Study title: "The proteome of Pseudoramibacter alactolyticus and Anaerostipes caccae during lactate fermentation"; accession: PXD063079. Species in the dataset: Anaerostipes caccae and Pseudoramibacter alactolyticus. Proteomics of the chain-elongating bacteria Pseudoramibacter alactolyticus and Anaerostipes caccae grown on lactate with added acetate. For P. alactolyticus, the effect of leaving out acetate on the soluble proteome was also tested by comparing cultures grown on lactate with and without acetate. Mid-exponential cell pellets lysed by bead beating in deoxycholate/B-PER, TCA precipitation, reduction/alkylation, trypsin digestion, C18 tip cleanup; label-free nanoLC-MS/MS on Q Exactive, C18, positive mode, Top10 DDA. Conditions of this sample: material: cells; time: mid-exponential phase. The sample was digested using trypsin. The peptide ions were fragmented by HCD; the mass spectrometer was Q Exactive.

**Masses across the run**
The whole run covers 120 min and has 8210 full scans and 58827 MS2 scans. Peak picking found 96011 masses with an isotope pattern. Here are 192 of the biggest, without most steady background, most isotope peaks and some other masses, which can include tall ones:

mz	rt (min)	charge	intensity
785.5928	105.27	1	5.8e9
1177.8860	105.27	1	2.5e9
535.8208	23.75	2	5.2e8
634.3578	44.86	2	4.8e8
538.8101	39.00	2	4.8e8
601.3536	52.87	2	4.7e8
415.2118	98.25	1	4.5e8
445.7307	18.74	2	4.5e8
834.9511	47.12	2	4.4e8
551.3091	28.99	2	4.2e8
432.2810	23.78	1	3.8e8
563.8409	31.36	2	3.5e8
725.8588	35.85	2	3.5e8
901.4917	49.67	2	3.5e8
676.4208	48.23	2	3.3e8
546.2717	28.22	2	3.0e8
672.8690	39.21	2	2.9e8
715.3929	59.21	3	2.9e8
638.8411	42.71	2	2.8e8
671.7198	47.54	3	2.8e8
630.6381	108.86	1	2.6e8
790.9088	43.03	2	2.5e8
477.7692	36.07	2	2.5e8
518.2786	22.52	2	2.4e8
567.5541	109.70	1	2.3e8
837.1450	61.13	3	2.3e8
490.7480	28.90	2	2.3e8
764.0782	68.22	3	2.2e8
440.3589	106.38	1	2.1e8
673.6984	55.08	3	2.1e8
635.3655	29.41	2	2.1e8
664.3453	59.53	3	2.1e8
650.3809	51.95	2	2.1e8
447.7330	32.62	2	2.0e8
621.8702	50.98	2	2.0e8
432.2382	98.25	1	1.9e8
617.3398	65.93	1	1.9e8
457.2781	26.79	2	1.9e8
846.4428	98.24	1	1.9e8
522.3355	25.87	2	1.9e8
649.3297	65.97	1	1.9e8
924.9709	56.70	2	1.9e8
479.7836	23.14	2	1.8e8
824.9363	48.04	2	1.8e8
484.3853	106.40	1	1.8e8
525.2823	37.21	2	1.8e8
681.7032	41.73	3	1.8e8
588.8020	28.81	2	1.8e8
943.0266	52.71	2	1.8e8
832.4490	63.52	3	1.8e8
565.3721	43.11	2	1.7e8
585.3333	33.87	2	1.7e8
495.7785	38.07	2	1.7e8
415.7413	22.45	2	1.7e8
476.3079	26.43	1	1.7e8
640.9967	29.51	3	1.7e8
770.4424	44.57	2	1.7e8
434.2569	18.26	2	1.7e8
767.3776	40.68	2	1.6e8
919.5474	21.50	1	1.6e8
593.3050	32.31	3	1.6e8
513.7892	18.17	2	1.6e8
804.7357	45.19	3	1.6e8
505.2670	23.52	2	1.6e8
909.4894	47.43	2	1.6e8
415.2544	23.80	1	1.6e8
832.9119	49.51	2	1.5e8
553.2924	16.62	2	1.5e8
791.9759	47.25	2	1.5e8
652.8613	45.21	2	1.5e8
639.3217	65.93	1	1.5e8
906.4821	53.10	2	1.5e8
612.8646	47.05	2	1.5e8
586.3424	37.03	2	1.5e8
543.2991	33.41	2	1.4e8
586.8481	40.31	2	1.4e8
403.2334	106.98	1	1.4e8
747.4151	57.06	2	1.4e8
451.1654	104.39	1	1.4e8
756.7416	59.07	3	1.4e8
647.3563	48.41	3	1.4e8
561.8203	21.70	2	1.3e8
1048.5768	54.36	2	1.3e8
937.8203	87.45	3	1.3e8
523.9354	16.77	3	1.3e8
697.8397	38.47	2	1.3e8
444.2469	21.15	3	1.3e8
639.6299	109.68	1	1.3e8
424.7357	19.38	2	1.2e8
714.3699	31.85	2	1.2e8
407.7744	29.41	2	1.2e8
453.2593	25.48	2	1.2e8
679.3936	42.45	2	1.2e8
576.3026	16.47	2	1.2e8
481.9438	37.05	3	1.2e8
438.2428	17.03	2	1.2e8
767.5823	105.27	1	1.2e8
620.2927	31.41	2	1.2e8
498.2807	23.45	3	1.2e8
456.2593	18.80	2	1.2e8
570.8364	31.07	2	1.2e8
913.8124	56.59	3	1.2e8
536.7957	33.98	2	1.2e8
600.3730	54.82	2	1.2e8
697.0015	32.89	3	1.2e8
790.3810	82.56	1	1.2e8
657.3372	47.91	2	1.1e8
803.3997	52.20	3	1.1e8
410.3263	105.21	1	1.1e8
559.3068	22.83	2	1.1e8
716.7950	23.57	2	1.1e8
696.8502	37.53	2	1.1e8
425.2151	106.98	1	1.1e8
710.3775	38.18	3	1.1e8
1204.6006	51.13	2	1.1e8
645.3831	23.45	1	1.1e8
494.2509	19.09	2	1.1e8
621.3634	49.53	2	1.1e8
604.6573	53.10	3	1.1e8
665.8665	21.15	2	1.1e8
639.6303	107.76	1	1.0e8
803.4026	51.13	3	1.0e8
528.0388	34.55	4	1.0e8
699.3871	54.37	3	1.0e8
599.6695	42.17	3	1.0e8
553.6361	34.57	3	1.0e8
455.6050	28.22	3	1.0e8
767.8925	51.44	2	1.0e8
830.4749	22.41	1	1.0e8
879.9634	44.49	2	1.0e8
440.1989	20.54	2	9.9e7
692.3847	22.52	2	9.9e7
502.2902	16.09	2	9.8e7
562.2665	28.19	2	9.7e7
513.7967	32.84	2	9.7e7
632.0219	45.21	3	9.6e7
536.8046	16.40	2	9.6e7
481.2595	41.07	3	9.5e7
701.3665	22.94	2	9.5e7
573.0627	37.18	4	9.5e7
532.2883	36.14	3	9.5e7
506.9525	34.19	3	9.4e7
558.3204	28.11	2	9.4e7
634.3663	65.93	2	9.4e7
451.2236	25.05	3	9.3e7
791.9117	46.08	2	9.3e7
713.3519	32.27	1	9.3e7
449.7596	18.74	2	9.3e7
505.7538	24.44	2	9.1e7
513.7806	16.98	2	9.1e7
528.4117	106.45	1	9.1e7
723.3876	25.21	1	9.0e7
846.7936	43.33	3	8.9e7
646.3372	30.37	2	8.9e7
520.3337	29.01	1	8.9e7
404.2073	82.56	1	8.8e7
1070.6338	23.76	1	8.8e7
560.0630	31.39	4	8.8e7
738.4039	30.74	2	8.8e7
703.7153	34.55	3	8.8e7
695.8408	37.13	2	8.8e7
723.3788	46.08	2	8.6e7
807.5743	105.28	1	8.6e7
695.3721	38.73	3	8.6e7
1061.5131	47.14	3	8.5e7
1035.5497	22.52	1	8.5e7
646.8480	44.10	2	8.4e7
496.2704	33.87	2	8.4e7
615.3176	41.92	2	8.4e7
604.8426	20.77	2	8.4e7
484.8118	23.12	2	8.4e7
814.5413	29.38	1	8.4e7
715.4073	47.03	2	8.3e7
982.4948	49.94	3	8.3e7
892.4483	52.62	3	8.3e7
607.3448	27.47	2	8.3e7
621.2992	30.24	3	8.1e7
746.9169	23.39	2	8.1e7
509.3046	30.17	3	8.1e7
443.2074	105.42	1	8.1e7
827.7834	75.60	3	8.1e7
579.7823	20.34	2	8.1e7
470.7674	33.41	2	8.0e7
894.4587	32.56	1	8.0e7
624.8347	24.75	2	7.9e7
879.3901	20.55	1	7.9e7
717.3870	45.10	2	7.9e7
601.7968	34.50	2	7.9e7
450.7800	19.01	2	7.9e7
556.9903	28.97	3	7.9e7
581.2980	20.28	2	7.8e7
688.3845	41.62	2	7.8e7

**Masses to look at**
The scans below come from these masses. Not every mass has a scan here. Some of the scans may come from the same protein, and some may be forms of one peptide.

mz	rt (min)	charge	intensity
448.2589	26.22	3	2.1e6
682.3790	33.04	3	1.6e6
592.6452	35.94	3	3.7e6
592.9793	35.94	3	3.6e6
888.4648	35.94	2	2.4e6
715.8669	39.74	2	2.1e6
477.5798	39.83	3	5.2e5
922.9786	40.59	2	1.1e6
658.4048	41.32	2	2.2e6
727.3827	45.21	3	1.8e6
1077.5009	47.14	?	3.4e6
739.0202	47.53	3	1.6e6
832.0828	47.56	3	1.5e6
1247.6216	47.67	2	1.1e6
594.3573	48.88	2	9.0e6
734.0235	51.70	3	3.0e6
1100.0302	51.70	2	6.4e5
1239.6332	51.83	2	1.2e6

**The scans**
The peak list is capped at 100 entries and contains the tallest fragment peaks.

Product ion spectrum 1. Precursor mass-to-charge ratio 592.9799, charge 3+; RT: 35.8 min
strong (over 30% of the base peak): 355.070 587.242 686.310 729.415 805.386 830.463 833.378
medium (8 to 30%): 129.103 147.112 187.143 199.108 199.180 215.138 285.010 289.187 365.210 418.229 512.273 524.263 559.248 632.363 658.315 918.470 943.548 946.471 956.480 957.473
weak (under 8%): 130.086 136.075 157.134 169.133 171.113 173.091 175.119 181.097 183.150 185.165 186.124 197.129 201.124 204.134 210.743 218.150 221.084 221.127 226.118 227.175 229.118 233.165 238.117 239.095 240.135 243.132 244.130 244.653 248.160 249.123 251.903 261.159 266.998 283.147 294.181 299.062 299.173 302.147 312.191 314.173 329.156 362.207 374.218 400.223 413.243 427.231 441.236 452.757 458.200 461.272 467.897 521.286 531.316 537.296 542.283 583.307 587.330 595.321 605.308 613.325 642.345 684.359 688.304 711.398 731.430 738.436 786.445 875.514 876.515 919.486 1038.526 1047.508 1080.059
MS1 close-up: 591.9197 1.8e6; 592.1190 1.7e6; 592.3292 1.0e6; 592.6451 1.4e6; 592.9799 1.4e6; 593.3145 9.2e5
Best candidate: RGDEEVFITPTLEAAK selected as M+1 (0.99)
From: N-acylglucosamine-6-phosphate 2-epimerase (ANACAC_01612, B0MDG9, Anaerostipes caccae)
Assignments: 833.378 = b7 | 686.310 = b6 | 729.415 = y7 | 587.242 = b5 | 830.463 = y8 | 805.386 = a7 | 658.315 = a6 | 365.210 = y7(2+) | 129.103 = y1-H2O | 946.471 = b8 | 632.363 = y6 | 943.548 = y9 | 918.470 = a8 | 215.138 = internal IT | 524.263 = b9(2+) | 418.229 = y4 | 147.112 = y1 | 289.187 = y3 | 199.108 = internal TP | 512.273 = internal PTLEA | 559.248 = a5 | 187.143 = internal IT-CO | 233.165 = internal FI-CO | 458.200 = b4 | 171.113 = internal TP-CO | 441.236 = internal PTLE | 312.191 = internal ITP | 329.156 = b3 | 218.150 = y2 | 531.316 = y5 | 461.272 = internal VFIT | 201.124 = y2-NH3 | 181.097 = internal TP-H2O | 261.159 = internal FI | 229.118 = internal EV | 130.086 = y1-NH3 | 314.173 = internal LEA | 400.223 = y4-H2O | 583.307 = internal PTLEAA | 294.181 = internal ITP-H2O | 1047.508 = b9 | 243.132 = internal LE | 197.129 = internal IT-H2O | 362.207 = internal FIT | 413.243 = internal ITPT | 711.398 = y7-H2O | 537.296 = y10-NH3(2+)

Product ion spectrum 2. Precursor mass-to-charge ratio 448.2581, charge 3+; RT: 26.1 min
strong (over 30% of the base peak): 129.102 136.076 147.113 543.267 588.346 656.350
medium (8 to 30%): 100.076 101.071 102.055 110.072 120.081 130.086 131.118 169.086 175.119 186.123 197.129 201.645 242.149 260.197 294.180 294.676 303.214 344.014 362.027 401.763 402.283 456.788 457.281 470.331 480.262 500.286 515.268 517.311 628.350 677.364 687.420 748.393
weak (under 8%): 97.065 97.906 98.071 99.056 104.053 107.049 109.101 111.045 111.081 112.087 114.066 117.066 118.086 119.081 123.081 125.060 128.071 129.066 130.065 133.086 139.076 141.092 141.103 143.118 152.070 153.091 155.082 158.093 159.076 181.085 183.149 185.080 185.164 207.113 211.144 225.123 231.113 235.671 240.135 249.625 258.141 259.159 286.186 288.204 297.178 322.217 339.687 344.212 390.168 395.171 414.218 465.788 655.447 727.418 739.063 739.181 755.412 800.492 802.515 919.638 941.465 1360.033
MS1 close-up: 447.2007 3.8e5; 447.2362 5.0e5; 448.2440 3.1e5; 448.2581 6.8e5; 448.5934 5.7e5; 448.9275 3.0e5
Best candidate: RAWELVADVKR (0.99)
From: N-acylglucosamine-6-phosphate 2-epimerase (ANACAC_01612, B0MDG9, Anaerostipes caccae)
Assignments: 588.346 = y5 | 543.267 = b4 | 656.350 = b5 | 517.311 = y4 | 175.119 = y1 | 402.283 = y3 | 687.420 = y6 | 201.645 = y3(2+) | 102.055 = E immonium | 294.676 = y5(2+) | 500.286 = y4-NH3 | 303.214 = y2 | 755.412 = b6 | 286.186 = y2-NH3 | 800.492 = y7 | 259.159 = y4(2+) | 112.087 = R-NH3 immonium | 158.093 = y1-NH3 | 414.218 = b3 | 344.212 = y6(2+)

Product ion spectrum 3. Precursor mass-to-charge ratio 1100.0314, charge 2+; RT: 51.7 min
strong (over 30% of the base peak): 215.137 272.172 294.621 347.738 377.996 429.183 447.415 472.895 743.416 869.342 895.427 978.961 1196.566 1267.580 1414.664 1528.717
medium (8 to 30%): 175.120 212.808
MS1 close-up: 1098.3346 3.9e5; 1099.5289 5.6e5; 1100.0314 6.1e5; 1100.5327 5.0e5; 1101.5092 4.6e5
Best candidate: EIPEAMIFADVSNYDEAKR selected as M+1 (0.90)
From: N-acylglucosamine-6-phosphate 2-epimerase (ANACAC_01612, B0MDG9, Anaerostipes caccae)
Assignments: 1414.664 = y12 | 1267.580 = y11 | 1196.566 = y10 | 215.137 = a2 | 895.427 = y7 | 429.183 = internal PEAM | 175.120 = y1

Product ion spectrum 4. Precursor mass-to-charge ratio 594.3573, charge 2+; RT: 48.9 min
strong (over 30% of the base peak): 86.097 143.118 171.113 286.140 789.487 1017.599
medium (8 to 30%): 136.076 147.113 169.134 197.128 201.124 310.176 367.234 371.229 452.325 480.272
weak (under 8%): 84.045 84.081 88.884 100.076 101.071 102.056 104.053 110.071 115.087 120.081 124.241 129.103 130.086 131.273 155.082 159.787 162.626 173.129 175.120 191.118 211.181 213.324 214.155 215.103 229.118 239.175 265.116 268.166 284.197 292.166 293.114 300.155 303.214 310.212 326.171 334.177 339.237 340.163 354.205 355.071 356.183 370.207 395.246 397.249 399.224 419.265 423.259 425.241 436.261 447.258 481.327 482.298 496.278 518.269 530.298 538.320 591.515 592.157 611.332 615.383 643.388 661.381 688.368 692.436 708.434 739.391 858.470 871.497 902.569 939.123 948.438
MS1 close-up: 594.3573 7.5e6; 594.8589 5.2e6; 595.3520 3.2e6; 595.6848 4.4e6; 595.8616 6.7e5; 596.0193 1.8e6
Best candidate: AVDLPVIGLYK (0.99)
From: N-acylglucosamine-6-phosphate 2-epimerase (ANACAC_01612, B0MDG9, Anaerostipes caccae)
Assignments: 143.118 = a2 | 286.140 = b3 | 789.487 = y7 | 171.113 = b2 | 86.097 = L/I immonium | 1017.599 = y9 | 367.234 = internal PVIG | 201.124 = internal DL-CO | 197.128 = internal PV | 169.134 = internal PV-CO | 310.176 = y2 | 136.076 = Y immonium | 147.113 = y1 | 371.229 = a4 | 395.246 = y7(2+) | 215.103 = internal VD | 310.212 = internal LPV | 902.569 = y8 | 425.241 = internal VDLP | 423.259 = y3 | 129.103 = y1-H2O | 692.436 = y6 | 84.081 = K-NH3 immonium | 326.171 = internal DLP | 229.118 = internal DL | 708.434 = b7 | 130.086 = y1-NH3 | 496.278 = b5 | 399.224 = b4 | 284.197 = internal IGL | 292.166 = y2-H2O | 447.258 = internal IGLY | 334.177 = internal GLY

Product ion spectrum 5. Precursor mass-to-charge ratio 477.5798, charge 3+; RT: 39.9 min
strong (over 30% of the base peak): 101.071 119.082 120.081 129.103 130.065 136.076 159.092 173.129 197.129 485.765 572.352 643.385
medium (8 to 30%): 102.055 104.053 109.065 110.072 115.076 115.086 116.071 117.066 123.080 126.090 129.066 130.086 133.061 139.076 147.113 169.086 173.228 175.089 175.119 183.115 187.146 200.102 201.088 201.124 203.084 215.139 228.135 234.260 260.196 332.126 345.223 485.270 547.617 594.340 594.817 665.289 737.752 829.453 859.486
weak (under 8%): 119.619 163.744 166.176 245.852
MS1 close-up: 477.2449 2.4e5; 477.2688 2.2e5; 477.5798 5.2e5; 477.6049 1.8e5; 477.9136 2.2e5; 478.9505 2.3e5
Best candidate: MAEAAQWAGAVGIR (0.99)
From: N-acylglucosamine-6-phosphate 2-epimerase (ANACAC_01612, B0MDG9, Anaerostipes caccae)
Assignments: 572.352 = y6 | 159.092 = W immonium | 101.071 = Q immonium | 643.385 = y7 | 104.053 = M immonium | 175.089 = a2 | 345.223 = y3 | 175.119 = y1 | 332.126 = b3 | 200.102 = internal AGA | 102.055 = E immonium | 203.084 = b2 | 228.135 = internal GAV

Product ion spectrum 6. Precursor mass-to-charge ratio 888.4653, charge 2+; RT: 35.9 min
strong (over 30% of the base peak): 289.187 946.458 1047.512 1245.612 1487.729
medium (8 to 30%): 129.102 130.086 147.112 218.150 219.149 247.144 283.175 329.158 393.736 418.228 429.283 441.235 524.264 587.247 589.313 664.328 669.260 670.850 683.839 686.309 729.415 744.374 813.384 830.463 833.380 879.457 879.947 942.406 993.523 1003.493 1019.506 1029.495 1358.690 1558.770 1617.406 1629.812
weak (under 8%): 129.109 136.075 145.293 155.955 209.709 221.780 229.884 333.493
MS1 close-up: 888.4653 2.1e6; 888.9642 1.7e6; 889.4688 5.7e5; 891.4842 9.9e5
Best candidate: RGDEEVFITPTLEAAK (0.99)
From: N-acylglucosamine-6-phosphate 2-epimerase (ANACAC_01612, B0MDG9, Anaerostipes caccae)
Assignments: 1047.512 = b9 | 946.458 = b8 | 1487.729 = b13 | 289.187 = y3 | 1245.612 = b11 | 129.102 = y1-H2O | 833.380 = b7 | 729.415 = y7 | 218.150 = y2 | 247.144 = internal VF | 219.149 = internal VF-CO | 1558.770 = b14 | 441.235 = internal PTLE | 1358.690 = b12 | 1029.495 = b9-H2O | 418.228 = y4 | 879.457 = p-H2O(2+) | 879.947 = p-NH3(2+) | 147.112 = y1 | 329.158 = b3 | 830.463 = y8 | 686.309 = b6 | 670.850 = b12-H2O(2+) | 1629.812 = b15 | 587.247 = b5 | 524.264 = b9(2+) | 744.374 = b13(2+) | 130.086 = y1-NH3

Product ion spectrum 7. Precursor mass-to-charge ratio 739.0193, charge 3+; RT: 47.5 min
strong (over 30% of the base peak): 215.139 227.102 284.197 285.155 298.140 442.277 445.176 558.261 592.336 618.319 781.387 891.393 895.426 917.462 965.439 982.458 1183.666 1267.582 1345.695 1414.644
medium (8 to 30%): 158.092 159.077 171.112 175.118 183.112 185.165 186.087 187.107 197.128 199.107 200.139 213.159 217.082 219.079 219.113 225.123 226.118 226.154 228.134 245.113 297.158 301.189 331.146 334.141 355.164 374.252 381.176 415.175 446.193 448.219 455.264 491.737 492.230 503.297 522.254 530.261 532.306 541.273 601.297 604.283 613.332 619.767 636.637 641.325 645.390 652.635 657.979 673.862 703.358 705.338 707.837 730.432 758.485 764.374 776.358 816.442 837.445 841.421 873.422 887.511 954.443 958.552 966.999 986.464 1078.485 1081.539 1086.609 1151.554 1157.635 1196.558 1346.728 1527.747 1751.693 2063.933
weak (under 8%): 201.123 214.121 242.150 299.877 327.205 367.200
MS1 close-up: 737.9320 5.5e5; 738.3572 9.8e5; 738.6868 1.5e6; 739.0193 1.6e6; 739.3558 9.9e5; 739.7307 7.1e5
Best candidate: EIPEAM[Oxidation]IFADVSNYDEAKR selected as M+1 (0.99)
From: N-acylglucosamine-6-phosphate 2-epimerase (ANACAC_01612, B0MDG9, Anaerostipes caccae)
Assignments: 215.139 = a2 | 982.458 = y8 | 558.261 = internal PEAM[Oxidation]I | 1267.582 = y11 | 445.176 = internal PEAM[Oxidation] | 895.426 = y7 | 1414.644 = y12 | 618.319 = y5 | 781.387 = y6 | 298.140 = internal PEA | 965.439 = y8-NH3 | 986.464 = y17(2+) | 1196.558 = y10 | 175.118 = y1 | 1081.539 = y9 | 657.979 = y17(3+) | 503.297 = y4 | 841.421 = y15-CH4SO(2+) | 764.374 = y13(2+) | 374.252 = y3 | 873.422 = y15(2+) | 1527.747 = y13 | 448.219 = y7(2+) | 334.141 = internal FAD | 491.737 = y8(2+) | 541.273 = y9(2+) | 158.092 = y1-NH3 | 601.297 = y5-NH3 | 707.837 = y12(2+) | 225.123 = b2-H2O | 522.254 = b5-H2O

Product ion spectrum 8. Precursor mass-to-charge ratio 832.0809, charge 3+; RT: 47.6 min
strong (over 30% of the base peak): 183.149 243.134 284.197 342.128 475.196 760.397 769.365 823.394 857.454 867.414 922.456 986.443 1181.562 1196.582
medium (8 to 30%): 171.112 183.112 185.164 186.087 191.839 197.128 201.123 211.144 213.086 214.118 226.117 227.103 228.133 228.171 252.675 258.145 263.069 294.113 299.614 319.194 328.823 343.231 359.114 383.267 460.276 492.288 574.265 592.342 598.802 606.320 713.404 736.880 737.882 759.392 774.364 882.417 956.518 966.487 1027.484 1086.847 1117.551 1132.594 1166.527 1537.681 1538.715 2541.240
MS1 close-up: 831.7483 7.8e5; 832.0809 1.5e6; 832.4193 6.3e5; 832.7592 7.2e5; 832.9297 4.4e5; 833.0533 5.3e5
Best candidate: GLIVSC[Carbamidomethyl]QVVPEDPIYTDDM[Oxidation]VVK selected as M+1 (0.90)
From: N-acylglucosamine-6-phosphate 2-epimerase (ANACAC_01612, B0MDG9, Anaerostipes caccae)
Assignments: 342.128 = internal PED | 986.443 = y8 | 823.394 = y7 | 1196.582 = y10 | 760.397 = y7-CH4SO 13C | 857.454 = b8 | 475.196 = internal VSC[Carbamidomethyl]Q | 769.365 = y13(2+) | 284.197 = b3 | 922.456 = y8-CH4SO | 1537.681 = y13 | 956.518 = b9 | 1132.594 = y10-CH4SO | 492.288 = y4 | 759.392 = y7-CH4SO | 383.267 = b4 | 598.802 = y10(2+) | 171.112 = b2 | 228.171 = y2-H2O

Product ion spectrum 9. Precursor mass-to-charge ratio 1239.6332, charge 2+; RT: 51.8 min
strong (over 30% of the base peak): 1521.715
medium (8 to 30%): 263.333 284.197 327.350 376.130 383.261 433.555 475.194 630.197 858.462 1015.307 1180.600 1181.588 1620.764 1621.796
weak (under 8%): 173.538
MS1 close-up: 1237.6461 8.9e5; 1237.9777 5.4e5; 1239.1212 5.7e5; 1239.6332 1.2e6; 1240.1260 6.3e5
Best candidate: GLIVSC[Carbamidomethyl]QVVPEDPIYTDDMVVK selected as M+1 (0.60)
From: N-acylglucosamine-6-phosphate 2-epimerase (ANACAC_01612, B0MDG9, Anaerostipes caccae), if the peptide is right
Assignments: 1521.715 = y13 | 1180.600 = y10 | 1620.764 = y14 | 284.197 = b3 | 475.194 = internal VSC[Carbamidomethyl]Q | 376.130 = internal SC[Carbamidomethyl]Q | 383.261 = b4

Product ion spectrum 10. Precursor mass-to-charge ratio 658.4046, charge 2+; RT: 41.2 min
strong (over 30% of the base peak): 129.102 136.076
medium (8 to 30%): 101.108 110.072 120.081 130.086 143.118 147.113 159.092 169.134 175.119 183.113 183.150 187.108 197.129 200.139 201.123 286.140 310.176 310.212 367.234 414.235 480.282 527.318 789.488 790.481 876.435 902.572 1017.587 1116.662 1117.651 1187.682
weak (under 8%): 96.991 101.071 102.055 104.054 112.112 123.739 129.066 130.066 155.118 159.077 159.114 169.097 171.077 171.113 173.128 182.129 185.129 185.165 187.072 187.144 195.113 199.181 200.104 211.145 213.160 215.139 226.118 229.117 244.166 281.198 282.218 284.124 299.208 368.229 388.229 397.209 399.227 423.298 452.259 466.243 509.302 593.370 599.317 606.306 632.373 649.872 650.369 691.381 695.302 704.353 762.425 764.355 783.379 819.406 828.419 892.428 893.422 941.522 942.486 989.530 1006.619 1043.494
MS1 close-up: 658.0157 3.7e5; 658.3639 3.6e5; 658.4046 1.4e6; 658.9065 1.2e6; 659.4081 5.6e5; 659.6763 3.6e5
Against scan 4, this peptide measures about 128.09 Da heavier. Shared peaks include that scan's y1, y2, y7, y8 and y9. Shifted by that mass: scan 4's b2 to 299.208 (b3 here), b3 to 414.235 (b4 here), b4 to 527.318 (b5 here).
Best candidate: KAVDLPVIGLYK (0.99)
From: N-acylglucosamine-6-phosphate 2-epimerase (ANACAC_01612, B0MDG9, Anaerostipes caccae)
Assignments: 129.102 = y1-H2O | 136.076 = Y immonium | 789.488 = y7 | 147.113 = y1 | 310.212 = internal LPV | 902.572 = y8 | 1116.662 = y10 | 310.176 = y2 | 480.282 = y4 | 200.139 = b2 | 130.086 = y1-NH3 | 1017.587 = y9 | 414.235 = b4 | 527.318 = b5 | 183.113 = b2-NH3 | 101.108 = a1 | 286.140 = internal AVD | 367.234 = internal PVIG | 593.370 = y5 | 423.298 = internal LPVI | 299.208 = b3 | 281.198 = b3-H2O | 182.129 = b2-H2O | 509.302 = y9(2+) | 1006.619 = b10 | 397.209 = b4-NH3 | 399.227 = internal AVDL

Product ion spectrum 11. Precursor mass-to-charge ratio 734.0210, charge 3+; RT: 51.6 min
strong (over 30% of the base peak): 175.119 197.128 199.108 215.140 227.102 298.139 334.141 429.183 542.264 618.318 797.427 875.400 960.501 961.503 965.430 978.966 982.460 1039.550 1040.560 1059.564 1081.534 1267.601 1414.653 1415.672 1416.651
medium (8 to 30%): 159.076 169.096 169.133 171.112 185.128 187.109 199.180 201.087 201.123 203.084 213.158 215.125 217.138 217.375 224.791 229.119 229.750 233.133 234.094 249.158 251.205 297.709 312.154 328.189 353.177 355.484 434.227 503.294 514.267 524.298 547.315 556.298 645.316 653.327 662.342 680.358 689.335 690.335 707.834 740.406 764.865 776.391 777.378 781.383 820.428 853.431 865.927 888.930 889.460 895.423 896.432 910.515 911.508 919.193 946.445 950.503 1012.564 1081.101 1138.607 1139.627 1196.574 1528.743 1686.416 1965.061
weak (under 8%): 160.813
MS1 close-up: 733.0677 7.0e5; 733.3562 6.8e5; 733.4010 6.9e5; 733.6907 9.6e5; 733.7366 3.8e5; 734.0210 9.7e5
Best candidate: EIPEAMIFADVSNYDEAKR selected as M+2 (0.99)
From: N-acylglucosamine-6-phosphate 2-epimerase (ANACAC_01612, B0MDG9, Anaerostipes caccae)
Assignments: 215.140 = a2 | 298.139 = internal PEA | 982.460 = y8 | 429.183 = internal PEAM | 542.264 = internal PEAMI | 1414.653 = y12 | 1267.601 = y11 | 175.119 = y1 | 334.141 = internal FAD | 965.430 = y8-NH3 | 618.318 = y5 | 1081.534 = y9 | 707.834 = y12(2+) | 1196.574 = y10 | 896.432 = y7 13C | 781.383 = y6 | 503.294 = y4 | 895.423 = y7 | 690.335 = y18(3+) | 689.335 = internal PEAMIF

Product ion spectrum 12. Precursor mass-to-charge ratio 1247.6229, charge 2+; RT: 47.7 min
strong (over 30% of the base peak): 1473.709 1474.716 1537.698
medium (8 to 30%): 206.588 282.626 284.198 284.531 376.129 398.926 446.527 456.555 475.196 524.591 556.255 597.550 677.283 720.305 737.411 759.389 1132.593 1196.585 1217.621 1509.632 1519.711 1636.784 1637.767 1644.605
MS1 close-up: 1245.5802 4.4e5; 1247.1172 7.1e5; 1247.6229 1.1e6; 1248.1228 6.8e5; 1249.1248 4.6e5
Best candidate: GLIVSC[Carbamidomethyl]QVVPEDPIYTDDM[Oxidation]VVK selected as M+1 (0.55)
From: N-acylglucosamine-6-phosphate 2-epimerase (ANACAC_01612, B0MDG9, Anaerostipes caccae), if the peptide is right
Assignments: 1537.698 = y13 | 1474.716 = y13-CH4SO 13C | 1473.709 = y13-CH4SO | 1132.593 = y10-CH4SO | 759.389 = y7-CH4SO | 1636.784 = y14 | 1519.711 = y13-H2O | 1196.585 = y10 | 475.196 = internal VSC[Carbamidomethyl]Q | 284.198 = b3 | 376.129 = internal SC[Carbamidomethyl]Q

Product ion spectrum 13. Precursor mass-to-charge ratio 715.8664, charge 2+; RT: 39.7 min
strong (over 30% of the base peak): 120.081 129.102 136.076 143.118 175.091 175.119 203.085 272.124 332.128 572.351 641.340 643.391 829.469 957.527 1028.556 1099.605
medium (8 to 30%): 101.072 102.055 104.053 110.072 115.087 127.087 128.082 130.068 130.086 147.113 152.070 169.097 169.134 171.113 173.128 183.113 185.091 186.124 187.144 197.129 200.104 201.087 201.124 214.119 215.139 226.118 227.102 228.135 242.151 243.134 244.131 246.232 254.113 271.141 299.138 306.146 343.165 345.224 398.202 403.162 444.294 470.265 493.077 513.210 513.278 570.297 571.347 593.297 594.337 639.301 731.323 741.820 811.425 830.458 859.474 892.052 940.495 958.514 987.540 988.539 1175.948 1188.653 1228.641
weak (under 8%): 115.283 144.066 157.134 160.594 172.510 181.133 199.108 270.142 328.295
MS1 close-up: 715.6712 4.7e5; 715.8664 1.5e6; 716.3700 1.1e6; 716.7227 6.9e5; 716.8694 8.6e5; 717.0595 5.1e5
Same neutral mass as scan 5, in a different charge state and at about the same time. The peaks in common include that scan's b2, b3, y1, y3, y6 and y7.
Best candidate: MAEAAQWAGAVGIR (0.99)
From: N-acylglucosamine-6-phosphate 2-epimerase (ANACAC_01612, B0MDG9, Anaerostipes caccae)
Assignments: 829.469 = y8 | 957.527 = y9 | 643.391 = y7 | 1028.556 = y10 | 203.085 = b2 | 572.351 = y6 | 1099.605 = y11 | 641.340 = y13-H2O(2+) | 175.091 = a2 | 272.124 = internal AEA | 332.128 = b3 | 143.118 = internal AV-CO | 175.119 = y1 | 102.055 = E immonium | 403.162 = b4 | 101.072 = Q immonium | 201.087 = internal AE | 345.224 = y3 | 271.141 = internal AAQ | 104.053 = M immonium | 1228.641 = y12 | 444.294 = y4 | 940.495 = y9-NH3 | 171.113 = internal AV | 228.135 = internal GAV | 343.165 = internal AEAA | 254.113 = internal AEA-H2O | 200.104 = internal AQ

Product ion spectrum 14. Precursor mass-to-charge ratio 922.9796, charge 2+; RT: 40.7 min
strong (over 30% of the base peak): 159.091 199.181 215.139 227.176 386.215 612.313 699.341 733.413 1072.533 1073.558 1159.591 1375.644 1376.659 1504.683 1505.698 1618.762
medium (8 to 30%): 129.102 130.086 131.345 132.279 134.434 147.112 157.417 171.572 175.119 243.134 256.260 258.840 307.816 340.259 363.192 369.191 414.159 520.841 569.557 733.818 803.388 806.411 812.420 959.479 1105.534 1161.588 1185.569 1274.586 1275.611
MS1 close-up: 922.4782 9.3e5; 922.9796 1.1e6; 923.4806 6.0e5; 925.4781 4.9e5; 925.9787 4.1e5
Best candidate: ILLETDSPYLSPEPNR selected as M+1 (0.99)
From: Hydrolase, TatD family (ANACAC_02743, B0MGM5, Anaerostipes caccae)
Assignments: 227.176 = b2 | 1072.533 = y9 | 699.341 = y6 | 1159.591 = y10 | 612.313 = y5 | 199.181 = a2 | 1375.644 = y12 | 386.215 = y3 | 1505.698 = y13 13C | 215.139 = internal LE-CO | 1504.683 = y13 | 1274.586 = y11 | 243.134 = internal LE | 812.420 = y7 | 340.259 = b3 | 175.119 = y1 | 369.191 = y3-NH3

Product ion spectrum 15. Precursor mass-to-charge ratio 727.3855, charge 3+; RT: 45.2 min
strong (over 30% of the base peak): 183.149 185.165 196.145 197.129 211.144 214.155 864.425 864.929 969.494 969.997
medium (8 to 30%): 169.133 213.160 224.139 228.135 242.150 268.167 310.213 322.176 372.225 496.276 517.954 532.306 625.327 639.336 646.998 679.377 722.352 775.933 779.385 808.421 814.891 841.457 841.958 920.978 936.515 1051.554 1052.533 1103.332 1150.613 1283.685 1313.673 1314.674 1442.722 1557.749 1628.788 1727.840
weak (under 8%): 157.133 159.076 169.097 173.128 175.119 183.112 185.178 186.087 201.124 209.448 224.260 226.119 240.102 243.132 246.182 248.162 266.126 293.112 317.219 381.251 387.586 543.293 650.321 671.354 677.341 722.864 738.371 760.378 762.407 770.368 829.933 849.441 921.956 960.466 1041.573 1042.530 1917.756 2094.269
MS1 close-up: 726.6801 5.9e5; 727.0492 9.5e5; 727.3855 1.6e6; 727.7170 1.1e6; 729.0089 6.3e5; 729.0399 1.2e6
Best candidate: none found

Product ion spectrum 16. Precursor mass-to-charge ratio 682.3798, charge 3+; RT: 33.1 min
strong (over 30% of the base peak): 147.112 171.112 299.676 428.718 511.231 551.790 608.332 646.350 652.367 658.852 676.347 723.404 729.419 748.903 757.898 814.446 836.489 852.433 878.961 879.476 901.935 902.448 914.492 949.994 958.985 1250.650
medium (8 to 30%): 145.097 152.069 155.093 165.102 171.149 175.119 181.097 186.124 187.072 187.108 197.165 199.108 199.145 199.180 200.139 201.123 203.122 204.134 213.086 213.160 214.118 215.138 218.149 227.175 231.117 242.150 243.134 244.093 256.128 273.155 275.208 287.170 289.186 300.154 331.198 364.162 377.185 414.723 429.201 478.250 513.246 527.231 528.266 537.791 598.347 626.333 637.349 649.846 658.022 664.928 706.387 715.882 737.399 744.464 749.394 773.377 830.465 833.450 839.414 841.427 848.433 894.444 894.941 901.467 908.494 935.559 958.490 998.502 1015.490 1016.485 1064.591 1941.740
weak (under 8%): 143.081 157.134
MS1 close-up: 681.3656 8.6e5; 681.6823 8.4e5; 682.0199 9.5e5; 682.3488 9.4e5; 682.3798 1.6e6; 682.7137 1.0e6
Against scan 6, this peptide measures about 269.20 Da heavier. Recurring here: that scan's y1, y2, y3, y7 and y8. Shifted by that mass, divided by the ion's charge: scan 6's b3 to 598.347 (b5 here), b9(2+) to 658.852 (b11(2+) here), b13(2+) to 878.961 (b15(2+) here).
Best candidate: IRRGDEEVFITPTLEAAK (0.90)
From: N-acylglucosamine-6-phosphate 2-epimerase (ANACAC_01612, B0MDG9, Anaerostipes caccae)
Assignments: 878.961 = b15(2+) | 757.898 = b13(2+) | 608.332 = b10(2+) | 914.492 = b16(2+) | 147.112 = y1 | 949.994 = b17(2+) | 748.903 = b13-H2O(2+) | 658.852 = b11(2+) | 551.790 = b9(2+) | 428.718 = b7(2+) | 814.446 = b14(2+) | 729.419 = y7 | 299.676 = b5(2+) | 839.414 = b7-NH3 | 478.250 = b8(2+) | 749.394 = b13-NH3(2+) | 289.186 = y3 | 715.882 = y13-NH3(2+) | 649.846 = b11-H2O(2+) | 773.377 = y14-NH3(2+) | 300.154 = internal TPT | 218.149 = y2 | 598.347 = b5 | 830.465 = y8 | 201.123 = y2-NH3 | 200.139 = y2-H2O | 145.097 = y3(2+)

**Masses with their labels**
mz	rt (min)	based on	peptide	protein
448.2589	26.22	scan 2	RAWELVADVKR	N-acylglucosamine-6-phosphate 2-epimerase (B0MDG9)
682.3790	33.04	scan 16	IRRGDEEVFITPTLEAAK	N-acylglucosamine-6-phosphate 2-epimerase (B0MDG9)
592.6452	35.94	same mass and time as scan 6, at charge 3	RGDEEVFITPTLEAAK	N-acylglucosamine-6-phosphate 2-epimerase (B0MDG9)
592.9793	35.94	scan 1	RGDEEVFITPTLEAAK selected as M+1	N-acylglucosamine-6-phosphate 2-epimerase (B0MDG9)
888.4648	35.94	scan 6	RGDEEVFITPTLEAAK	N-acylglucosamine-6-phosphate 2-epimerase (B0MDG9)
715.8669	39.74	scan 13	MAEAAQWAGAVGIR	N-acylglucosamine-6-phosphate 2-epimerase (B0MDG9)
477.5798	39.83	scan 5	MAEAAQWAGAVGIR	N-acylglucosamine-6-phosphate 2-epimerase (B0MDG9)
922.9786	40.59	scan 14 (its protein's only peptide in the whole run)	ILLETDSPYLSPEPNR selected as M+1	Hydrolase, TatD family (B0MGM5) (rests on one peptide)
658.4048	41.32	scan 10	KAVDLPVIGLYK	N-acylglucosamine-6-phosphate 2-epimerase (B0MDG9)
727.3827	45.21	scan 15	not assigned	-
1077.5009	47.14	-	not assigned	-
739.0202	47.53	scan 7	EIPEAM[Oxidation]IFADVSNYDEAKR selected as M+1	N-acylglucosamine-6-phosphate 2-epimerase (B0MDG9)
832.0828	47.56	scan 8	GLIVSC[Carbamidomethyl]QVVPEDPIYTDDM[Oxidation]VVK selected as M+1	N-acylglucosamine-6-phosphate 2-epimerase (B0MDG9)
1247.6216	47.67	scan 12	GLIVSC[Carbamidomethyl]QVVPEDPIYTDDM[Oxidation]VVK selected as M+1 (uncertain)	N-acylglucosamine-6-phosphate 2-epimerase (B0MDG9), if the peptide is right
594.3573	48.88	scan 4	AVDLPVIGLYK	N-acylglucosamine-6-phosphate 2-epimerase (B0MDG9)
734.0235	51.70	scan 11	EIPEAMIFADVSNYDEAKR selected as M+2	N-acylglucosamine-6-phosphate 2-epimerase (B0MDG9)
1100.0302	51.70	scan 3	EIPEAMIFADVSNYDEAKR selected as M+1	N-acylglucosamine-6-phosphate 2-epimerase (B0MDG9)
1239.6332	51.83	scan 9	GLIVSC[Carbamidomethyl]QVVPEDPIYTDDMVVK selected as M+1 (uncertain)	N-acylglucosamine-6-phosphate 2-epimerase (B0MDG9), if the peptide is right

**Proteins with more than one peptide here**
- Scans 1, 2, 3, 4, 5, 6, 7, 8, 10, 11, 13 and 16: 8 peptides of N-acylglucosamine-6-phosphate 2-epimerase (ANACAC_01612, B0MDG9, Anaerostipes caccae). These scans cover residues 51-86, 98-127 and 151-180 of its 272 residues. Scans 9 and 12 may belong here too.